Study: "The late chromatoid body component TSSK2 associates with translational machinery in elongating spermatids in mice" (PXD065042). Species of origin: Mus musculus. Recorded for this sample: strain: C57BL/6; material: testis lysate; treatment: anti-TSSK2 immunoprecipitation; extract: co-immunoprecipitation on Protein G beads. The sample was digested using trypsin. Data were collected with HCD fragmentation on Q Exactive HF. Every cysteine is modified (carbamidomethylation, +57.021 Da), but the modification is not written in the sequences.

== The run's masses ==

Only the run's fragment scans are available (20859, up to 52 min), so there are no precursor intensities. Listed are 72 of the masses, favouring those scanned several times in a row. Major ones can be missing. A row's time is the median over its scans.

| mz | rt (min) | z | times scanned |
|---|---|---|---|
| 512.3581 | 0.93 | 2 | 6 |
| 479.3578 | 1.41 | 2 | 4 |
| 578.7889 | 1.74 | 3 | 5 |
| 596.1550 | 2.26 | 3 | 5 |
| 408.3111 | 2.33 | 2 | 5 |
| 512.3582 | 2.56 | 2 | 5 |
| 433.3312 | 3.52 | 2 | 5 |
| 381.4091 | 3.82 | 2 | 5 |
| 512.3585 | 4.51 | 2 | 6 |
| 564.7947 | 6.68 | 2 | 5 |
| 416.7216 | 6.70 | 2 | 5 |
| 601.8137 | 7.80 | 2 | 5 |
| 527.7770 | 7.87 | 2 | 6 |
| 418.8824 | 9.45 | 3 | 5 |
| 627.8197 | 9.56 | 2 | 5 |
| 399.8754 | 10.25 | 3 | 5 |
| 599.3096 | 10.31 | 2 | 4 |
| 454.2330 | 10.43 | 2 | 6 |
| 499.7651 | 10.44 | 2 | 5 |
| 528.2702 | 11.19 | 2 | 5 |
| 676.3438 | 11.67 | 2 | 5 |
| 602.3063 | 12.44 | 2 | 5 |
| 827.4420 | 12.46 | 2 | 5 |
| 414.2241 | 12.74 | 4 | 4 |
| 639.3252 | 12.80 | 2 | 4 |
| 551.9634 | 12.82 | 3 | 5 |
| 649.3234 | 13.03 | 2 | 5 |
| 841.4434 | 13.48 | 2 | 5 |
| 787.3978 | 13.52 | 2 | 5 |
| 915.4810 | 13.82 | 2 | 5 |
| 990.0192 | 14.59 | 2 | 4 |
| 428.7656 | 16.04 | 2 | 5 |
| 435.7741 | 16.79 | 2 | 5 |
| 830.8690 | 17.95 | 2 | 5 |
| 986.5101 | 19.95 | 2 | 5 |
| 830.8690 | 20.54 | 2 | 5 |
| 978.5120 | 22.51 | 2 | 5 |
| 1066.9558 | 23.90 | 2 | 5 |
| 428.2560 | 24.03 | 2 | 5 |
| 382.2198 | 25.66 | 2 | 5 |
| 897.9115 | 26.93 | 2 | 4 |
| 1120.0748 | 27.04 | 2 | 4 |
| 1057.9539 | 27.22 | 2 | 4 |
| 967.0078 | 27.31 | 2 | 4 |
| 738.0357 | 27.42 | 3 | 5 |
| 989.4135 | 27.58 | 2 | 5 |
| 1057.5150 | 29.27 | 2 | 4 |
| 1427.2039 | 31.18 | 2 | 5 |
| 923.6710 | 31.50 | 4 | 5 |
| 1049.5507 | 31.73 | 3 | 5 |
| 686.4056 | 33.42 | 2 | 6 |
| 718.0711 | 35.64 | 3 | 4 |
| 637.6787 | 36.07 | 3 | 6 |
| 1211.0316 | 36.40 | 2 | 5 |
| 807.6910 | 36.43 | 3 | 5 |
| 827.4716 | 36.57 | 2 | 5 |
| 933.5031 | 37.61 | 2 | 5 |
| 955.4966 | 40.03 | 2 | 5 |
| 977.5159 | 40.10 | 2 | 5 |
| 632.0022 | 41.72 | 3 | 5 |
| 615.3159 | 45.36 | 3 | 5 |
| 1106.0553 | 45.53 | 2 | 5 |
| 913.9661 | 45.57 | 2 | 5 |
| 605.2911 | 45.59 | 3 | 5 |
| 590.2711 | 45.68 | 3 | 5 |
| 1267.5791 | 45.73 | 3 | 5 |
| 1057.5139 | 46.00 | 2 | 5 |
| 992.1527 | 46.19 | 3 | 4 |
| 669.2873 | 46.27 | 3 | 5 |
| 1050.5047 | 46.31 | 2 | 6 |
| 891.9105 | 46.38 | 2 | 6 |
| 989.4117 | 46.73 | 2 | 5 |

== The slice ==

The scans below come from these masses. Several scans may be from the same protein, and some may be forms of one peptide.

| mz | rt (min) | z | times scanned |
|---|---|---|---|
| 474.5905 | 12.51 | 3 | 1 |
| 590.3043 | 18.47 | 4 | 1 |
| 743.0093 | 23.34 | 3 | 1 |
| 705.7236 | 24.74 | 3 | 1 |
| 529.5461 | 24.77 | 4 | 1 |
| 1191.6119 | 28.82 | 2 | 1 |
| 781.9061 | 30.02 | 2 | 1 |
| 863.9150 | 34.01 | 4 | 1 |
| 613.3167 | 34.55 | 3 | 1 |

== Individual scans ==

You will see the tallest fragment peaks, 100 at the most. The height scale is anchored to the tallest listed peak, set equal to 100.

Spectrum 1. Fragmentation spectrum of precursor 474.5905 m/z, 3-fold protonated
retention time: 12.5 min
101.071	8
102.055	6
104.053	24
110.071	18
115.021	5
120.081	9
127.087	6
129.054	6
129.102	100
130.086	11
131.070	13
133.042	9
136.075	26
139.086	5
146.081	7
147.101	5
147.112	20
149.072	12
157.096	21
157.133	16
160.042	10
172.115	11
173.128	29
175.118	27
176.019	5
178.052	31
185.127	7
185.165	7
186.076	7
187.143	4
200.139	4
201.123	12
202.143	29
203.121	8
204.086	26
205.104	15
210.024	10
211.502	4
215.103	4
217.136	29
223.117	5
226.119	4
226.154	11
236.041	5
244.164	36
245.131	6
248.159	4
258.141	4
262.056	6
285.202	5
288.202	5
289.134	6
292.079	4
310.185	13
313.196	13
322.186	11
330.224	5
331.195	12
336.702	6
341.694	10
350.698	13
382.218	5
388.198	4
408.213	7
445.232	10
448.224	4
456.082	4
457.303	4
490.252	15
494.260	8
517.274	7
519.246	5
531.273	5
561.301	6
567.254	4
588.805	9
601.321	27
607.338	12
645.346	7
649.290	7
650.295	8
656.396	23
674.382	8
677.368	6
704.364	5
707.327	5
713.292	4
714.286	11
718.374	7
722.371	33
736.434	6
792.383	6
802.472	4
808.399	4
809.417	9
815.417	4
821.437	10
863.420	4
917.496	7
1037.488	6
Explained peaks: 147.112 [y1]; 244.164 [y2]; 331.195 [y3]; 494.260 [y4]; 607.338 [y5]; 722.371 [y6]; 821.437 [y7]; 313.196 [b3]; 601.321 [b5]; 350.698 [b6++]; 815.417 [b7]; 408.213 [b7++]; 129.102 [y1-H2O]; 130.086 [y1-NH3]; 226.154 [y2-H2O]; 157.096 [y3-H2O++]; 704.364 [y6-H2O]; 341.694 [b6-H2O++]; 285.202 [a3]; 388.198 [VCK internal]; 133.042 [imm. C(cam)]; 136.075 [imm. Y]
Sequence: RGVCKVDLYSPK
Chance of being right: 0.99
Close rivals: none in contention
Source protein: A-kinase anchor protein 4 (Akap4, Q60662)

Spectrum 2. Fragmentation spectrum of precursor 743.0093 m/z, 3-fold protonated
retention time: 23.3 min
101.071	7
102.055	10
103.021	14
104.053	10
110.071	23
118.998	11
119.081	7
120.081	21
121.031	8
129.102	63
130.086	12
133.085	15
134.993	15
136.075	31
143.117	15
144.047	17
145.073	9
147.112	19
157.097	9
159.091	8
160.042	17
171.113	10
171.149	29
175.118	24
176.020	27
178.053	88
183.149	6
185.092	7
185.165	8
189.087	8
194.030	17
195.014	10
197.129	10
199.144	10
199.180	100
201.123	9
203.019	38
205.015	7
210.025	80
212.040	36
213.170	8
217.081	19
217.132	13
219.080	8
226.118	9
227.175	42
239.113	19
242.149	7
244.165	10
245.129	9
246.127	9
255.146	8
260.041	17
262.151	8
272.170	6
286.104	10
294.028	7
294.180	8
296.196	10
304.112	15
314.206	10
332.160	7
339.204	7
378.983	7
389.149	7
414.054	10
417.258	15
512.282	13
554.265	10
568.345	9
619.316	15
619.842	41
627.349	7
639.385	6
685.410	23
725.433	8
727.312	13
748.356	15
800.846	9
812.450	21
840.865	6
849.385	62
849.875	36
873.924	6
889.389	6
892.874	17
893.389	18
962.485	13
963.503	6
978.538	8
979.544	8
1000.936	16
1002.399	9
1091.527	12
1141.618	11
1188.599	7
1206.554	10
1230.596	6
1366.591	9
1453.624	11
Explained peaks: 175.118 [y1]; 417.258 [y3]; 619.316 [y5]; 748.356 [y6]; 962.485 [y8]; 1091.527 [y9]; 1206.554 [y10]; 1366.591 [y11]; 1453.624 [y12]; 727.312 [y12++]; 800.846 [y13++]; 849.385 [y14++]; 1000.936 [y17++]; 227.175 [b2]; 314.206 [b3]; 840.865 [y14-NH3++]; 296.196 [b3-H2O]; 199.180 [a2]; 286.104 [SES-H2O internal]; 304.112 [SES internal]; 332.160 [SPF internal]; 102.055 [imm. E]; 120.081 [imm. F]
Sequence: LLSESPFSCDELTESDNKR
Chance of being right: 0.99
Close rivals: none in contention
Source protein: A-kinase anchor protein 4 (Akap4, Q60662)

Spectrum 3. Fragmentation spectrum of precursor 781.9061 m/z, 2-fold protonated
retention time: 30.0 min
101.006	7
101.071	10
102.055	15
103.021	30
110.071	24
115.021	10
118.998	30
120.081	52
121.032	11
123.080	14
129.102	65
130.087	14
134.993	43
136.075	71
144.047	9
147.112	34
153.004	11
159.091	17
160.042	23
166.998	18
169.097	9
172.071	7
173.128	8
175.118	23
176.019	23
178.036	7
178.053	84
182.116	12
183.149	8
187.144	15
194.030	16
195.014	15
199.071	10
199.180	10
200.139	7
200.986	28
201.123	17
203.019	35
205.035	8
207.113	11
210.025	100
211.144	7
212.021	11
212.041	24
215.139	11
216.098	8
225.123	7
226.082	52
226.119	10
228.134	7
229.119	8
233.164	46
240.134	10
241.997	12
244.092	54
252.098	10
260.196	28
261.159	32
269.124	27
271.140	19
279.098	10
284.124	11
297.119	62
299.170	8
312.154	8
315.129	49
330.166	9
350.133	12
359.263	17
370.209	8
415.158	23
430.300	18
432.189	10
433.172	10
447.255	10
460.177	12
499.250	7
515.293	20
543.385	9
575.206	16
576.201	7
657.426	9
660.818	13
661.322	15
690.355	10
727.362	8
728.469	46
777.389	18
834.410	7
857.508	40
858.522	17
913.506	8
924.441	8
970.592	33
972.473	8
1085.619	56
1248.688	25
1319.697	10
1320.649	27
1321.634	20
Explained peaks: 147.112 [y1]; 260.196 [y2]; 359.263 [y3]; 430.300 [y4]; 543.385 [y5]; 657.426 [y6]; 728.469 [y7]; 857.508 [y8]; 970.592 [y9]; 1085.619 [y10]; 1248.688 [y11]; 244.092 [b2]; 315.129 [b3]; 129.102 [y1-H2O]; 130.087 [y1-NH3]; 226.082 [b2-H2O]; 297.119 [b3-H2O]; 460.177 [b4-H2O]; 575.206 [b5-H2O]; 102.055 [a1]; 216.098 [a2]; 299.170 [ANL internal]; 350.133 [AYD internal]; 370.209 [ANLA internal]; 136.075 [imm. Y]
Sequence: ENAYDLEANLAVLK
Chance of being right: 0.99
Close rivals: none in contention
Source protein: Eukaryotic translation initiation factor 3 subunit K (Eif3k, Q9DBZ5)

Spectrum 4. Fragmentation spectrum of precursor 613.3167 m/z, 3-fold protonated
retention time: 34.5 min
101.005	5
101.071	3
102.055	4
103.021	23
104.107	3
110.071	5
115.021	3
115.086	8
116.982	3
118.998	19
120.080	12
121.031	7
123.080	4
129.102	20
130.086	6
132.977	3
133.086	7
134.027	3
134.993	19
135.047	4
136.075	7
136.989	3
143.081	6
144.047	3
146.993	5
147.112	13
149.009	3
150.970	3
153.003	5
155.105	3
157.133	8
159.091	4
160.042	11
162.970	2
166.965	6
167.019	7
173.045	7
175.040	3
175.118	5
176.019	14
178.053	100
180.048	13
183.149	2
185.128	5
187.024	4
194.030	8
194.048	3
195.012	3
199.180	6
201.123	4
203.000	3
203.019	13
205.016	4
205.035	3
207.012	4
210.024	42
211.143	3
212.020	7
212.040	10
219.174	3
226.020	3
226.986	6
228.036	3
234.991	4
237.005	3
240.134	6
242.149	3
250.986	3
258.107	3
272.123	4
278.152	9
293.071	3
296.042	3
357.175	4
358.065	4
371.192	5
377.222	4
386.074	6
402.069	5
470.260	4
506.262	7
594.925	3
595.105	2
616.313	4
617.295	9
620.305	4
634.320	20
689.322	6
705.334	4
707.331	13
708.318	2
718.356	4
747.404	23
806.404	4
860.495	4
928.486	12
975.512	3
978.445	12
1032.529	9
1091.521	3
Explained peaks: 147.112 [y1]; 278.152 [y2]; 377.222 [y3]; 506.262 [y4]; 634.320 [y5]; 747.404 [y6]; 860.495 [y7]; 975.512 [y8]; 1032.529 [y9]; 143.081 [b2]; 272.123 [b3]; 620.305 [b6]; 707.331 [b7]; 806.404 [b8]; 978.445 [b10]; 1091.521 [b11]; 129.102 [y1-H2O]; 130.086 [y1-NH3]; 616.313 [y5-H2O]; 617.295 [y5-NH3]; 689.322 [b7-H2O]; 115.086 [a2]; 357.175 [QEV internal]; 371.192 [LQE internal]; 470.260 [DLLQ internal]; 101.071 [imm. Q]; 102.055 [imm. E]; 136.075 [imm. Y]
Sequence: AAEKGYSVGDLLQEVMK
Chance of being right: 0.99
Close rivals: none in contention
Source protein: A-kinase anchor protein 4 (Akap4, Q60662)

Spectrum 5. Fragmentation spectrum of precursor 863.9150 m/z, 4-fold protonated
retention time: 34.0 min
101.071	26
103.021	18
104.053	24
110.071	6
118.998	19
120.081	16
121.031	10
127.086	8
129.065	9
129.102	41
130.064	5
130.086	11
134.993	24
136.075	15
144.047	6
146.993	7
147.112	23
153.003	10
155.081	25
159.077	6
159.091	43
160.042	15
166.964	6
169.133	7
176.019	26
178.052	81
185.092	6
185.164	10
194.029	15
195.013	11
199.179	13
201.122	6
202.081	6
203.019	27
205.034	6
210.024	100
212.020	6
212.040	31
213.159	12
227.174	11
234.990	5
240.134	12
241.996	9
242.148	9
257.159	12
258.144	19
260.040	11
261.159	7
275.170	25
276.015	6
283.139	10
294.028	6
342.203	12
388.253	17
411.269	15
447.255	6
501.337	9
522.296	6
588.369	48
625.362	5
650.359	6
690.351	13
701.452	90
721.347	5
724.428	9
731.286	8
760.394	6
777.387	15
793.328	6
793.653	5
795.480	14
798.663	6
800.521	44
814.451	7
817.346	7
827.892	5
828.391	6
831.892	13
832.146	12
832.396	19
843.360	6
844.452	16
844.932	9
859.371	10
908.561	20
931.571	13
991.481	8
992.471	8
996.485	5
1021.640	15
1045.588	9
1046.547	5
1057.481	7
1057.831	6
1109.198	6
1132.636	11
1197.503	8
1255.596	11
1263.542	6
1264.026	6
Explained peaks: 147.112 [y1]; 275.170 [y2]; 388.253 [y3]; 501.337 [y4]; 588.369 [y5]; 701.452 [y6]; 800.521 [y7]; 1132.636 [y10]; 991.481 [y17++]; 831.892 [y29++++]; 129.065 [b2]; 283.139 [b4]; 129.102 [y1-H2O]; 130.086 [y1-NH3]; 257.159 [y2-H2O]; 258.144 [y2-NH3]; 101.071 [a2]; 104.053 [imm. M]; 832.146 [y29++++ iso1]; 832.396 [y29++++ iso2]
Sequence: GAPGPSTCMKENQLESQKMDMSNMVLSLIQK
Chance of being right: 0.90
Close rivals: none in contention
Source protein: A-kinase anchor protein 4 (Akap4, Q60662)

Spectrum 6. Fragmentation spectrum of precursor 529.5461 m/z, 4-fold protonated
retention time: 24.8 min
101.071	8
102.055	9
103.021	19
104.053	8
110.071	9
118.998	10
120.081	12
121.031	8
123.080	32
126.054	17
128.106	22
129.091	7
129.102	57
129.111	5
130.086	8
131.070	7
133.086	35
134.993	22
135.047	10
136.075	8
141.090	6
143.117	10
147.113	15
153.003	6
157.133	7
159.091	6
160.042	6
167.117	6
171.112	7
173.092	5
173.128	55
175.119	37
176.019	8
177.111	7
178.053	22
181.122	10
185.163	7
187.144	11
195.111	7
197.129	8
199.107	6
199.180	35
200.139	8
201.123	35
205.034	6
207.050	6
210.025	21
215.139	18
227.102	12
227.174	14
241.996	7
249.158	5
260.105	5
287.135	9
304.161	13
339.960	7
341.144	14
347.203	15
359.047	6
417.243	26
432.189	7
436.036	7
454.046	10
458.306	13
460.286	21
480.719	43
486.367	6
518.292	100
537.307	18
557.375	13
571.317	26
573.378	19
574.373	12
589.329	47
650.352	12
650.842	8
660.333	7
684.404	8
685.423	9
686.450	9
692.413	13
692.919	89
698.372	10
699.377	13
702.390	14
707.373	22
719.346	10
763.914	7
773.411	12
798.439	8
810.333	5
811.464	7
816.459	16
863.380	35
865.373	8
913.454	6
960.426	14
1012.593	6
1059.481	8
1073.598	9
Explained peaks: 175.119 [y1]; 304.161 [y2]; 417.243 [y3]; 518.292 [y4]; 589.329 [y5]; 816.459 [y7]; 660.333 [y11++]; 227.174 [b2]; 1073.598 [b9]; 537.307 [b9++]; 650.352 [b11++]; 707.373 [b12++]; 763.914 [b13++]; 287.135 [y2-NH3]; 571.317 [y5-H2O]; 684.404 [y6-H2O]; 798.439 [y7-H2O]; 698.372 [b12-H2O++]; 199.180 [a2]; 341.144 [NPE internal]; 102.055 [imm. E]; 129.111 [imm. R]; 136.075 [imm. Y]
Sequence: LLKGIDRYNPENLATLER
Chance of being right: 0.99
Close rivals: none in contention
Source protein: Eukaryotic translation initiation factor 3 subunit K (Eif3k, Q9DBZ5)

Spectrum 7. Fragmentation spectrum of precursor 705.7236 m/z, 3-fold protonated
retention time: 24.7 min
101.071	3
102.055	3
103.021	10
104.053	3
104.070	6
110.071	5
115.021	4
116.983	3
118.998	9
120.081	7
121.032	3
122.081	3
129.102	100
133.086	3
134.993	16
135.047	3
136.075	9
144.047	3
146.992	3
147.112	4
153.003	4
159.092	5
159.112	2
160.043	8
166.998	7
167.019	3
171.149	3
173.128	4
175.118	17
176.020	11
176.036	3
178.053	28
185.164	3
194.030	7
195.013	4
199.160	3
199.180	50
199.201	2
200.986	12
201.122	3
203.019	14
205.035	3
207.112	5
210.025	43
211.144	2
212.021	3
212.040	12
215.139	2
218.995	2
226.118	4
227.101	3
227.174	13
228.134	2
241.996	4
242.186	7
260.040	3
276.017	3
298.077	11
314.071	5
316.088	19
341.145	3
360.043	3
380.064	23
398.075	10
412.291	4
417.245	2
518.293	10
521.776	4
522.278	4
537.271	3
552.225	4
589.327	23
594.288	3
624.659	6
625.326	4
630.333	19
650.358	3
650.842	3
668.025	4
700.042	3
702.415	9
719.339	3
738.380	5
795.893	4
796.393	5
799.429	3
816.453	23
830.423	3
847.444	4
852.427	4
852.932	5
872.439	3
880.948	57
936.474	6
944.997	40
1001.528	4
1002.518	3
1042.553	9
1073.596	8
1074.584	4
The same neutral mass as scan 6, at another charge and at about the same time. The peaks in common include that scan's b2, b9, b11++, y1, y3, y4, y5 and y7.
Explained peaks: 175.118 [y1]; 417.245 [y3]; 518.293 [y4]; 589.327 [y5]; 702.415 [y6]; 816.453 [y7]; 1042.553 [y9]; 521.776 [y9++]; 738.380 [y12++]; 795.893 [y13++]; 852.427 [y14++]; 880.948 [y15++]; 944.997 [y16++]; 630.333 [y16+++]; 1001.528 [y17++]; 668.025 [y17+++]; 227.174 [b2]; 412.291 [b4]; 1073.596 [b9]; 650.358 [b11++]; 799.429 [b14++]; 872.439 [y15-NH3++]; 936.474 [y16-NH3++]; 199.180 [a2]; 700.042 [p-NH3+++]; 341.145 [NPE internal]; 102.055 [imm. E]; 136.075 [imm. Y]; 522.278 [y9++ iso1]; 796.393 [y13++ iso1]; 852.932 [y14++ iso1]
Sequence: LLKGIDRYNPENLATLER
Chance of being right: 0.99
Close rivals: none in contention
Source protein: Eukaryotic translation initiation factor 3 subunit K (Eif3k, Q9DBZ5)

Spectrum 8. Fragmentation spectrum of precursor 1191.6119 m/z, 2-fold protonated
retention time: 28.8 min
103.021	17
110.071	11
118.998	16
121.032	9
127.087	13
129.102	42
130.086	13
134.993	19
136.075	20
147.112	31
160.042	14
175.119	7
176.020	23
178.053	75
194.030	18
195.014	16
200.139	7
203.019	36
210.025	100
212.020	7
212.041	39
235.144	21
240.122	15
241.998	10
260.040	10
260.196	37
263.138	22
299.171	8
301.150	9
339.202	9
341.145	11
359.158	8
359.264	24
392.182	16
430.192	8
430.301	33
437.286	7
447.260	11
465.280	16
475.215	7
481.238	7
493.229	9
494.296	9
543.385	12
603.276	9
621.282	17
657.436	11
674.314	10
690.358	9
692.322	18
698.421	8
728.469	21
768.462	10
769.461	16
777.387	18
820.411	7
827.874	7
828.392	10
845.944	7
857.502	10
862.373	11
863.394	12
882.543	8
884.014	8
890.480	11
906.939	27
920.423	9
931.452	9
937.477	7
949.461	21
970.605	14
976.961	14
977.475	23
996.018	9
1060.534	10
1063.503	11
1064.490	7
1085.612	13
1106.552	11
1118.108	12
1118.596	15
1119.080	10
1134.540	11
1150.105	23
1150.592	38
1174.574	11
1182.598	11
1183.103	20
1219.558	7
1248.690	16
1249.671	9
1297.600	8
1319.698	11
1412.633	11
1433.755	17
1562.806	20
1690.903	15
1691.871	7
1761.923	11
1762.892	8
Relative to scan 3, this peptide measures about 819.41 Da heavier. The peaks in common include scan 3's y4, y5, y6, y7, y8, y9, y10 and y11. Moved by the same mass: scan 3's b2 to 1063.503 (b9 here), b3 to 1134.540 (b10 here).
Explained peaks: 147.112 [y1]; 260.196 [y2]; 359.264 [y3]; 430.301 [y4]; 543.385 [y5]; 657.436 [y6]; 728.469 [y7]; 857.502 [y8]; 970.605 [y9]; 1085.612 [y10]; 1248.690 [y11]; 1319.698 [y12]; 1433.755 [y13]; 1562.806 [y14]; 1690.903 [y15]; 845.944 [y15++]; 1761.923 [y16]; 996.018 [y18++]; 1060.534 [y19++]; 263.138 [b2]; 392.182 [b3]; 493.229 [b4]; 621.282 [b5]; 692.322 [b6]; 820.411 [b7]; 949.461 [b8]; 1063.503 [b9]; 1134.540 [b10]; 1297.600 [b11]; 1412.633 [b12]; 827.874 [b14++]; 863.394 [b15++]; 920.423 [b16++]; 976.961 [b17++]; 129.102 [y1-H2O]; 130.086 [y1-NH3]; 475.215 [b4-H2O]; 603.276 [b5-H2O]; 674.314 [b6-H2O]; 931.452 [b8-H2O]; 235.144 [a2]; 1182.598 [p-H2O++]; 1183.103 [p-NH3++]; 200.139 [AK internal]; 299.171 [ANL internal]; 301.150 [TQA internal]; 341.145 [ETQ-H2O internal]; 359.158 [ETQ internal]; 430.192 [ETQA internal]; 136.075 [imm. Y]
Sequence: YVETQAKENAYDLEANLAVLK
Chance of being right: 0.99
Close rivals: none in contention
Source protein: Eukaryotic translation initiation factor 3 subunit K (Eif3k, Q9DBZ5)

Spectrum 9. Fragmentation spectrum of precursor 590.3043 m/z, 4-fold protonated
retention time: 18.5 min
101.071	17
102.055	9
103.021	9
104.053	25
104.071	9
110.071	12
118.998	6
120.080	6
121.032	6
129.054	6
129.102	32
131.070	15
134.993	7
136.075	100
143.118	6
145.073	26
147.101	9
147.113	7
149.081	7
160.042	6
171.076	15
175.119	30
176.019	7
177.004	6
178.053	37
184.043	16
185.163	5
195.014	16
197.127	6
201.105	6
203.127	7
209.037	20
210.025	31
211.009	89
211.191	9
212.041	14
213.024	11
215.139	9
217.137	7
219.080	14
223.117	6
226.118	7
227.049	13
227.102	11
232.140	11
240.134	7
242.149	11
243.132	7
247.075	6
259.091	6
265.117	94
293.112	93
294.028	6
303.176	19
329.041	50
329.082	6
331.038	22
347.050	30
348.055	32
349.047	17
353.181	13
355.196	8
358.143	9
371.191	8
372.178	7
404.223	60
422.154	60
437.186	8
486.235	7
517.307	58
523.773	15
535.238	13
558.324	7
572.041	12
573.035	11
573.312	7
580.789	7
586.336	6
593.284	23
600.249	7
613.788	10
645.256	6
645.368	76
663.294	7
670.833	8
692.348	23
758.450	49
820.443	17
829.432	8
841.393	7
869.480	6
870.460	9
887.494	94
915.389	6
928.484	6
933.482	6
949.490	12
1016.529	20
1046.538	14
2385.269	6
Explained peaks: -
Sequence: none found

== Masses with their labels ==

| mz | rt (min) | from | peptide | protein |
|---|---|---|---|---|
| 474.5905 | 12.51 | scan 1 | RGVCKVDLYSPK | Akap4 |
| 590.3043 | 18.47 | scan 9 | no label | - |
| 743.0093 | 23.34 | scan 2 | LLSESPFSCDELTESDNKR | Akap4 |
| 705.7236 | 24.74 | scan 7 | LLKGIDRYNPENLATLER | Eif3k |
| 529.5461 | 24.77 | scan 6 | LLKGIDRYNPENLATLER | Eif3k |
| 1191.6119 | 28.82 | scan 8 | YVETQAKENAYDLEANLAVLK | Eif3k |
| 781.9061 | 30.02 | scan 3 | ENAYDLEANLAVLK | Eif3k |
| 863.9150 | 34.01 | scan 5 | GAPGPSTCMKENQLESQKMDMSNMVLSLIQK | Akap4 |
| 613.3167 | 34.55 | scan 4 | AAEKGYSVGDLLQEVMK | Akap4 |

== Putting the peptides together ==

- Scans 1, 2, 4 and 5: 4 peptides of A-kinase anchor protein 4 (Akap4, Q60662). These scans cover residues 21-32, 607-656 and 806-822 of its 849 residues.
- Scans 3, 6, 7 and 8: 3 peptides of Eukaryotic translation initiation factor 3 subunit K (Eif3k, Q9DBZ5). These scans cover residues 14-52 of its 218 residues.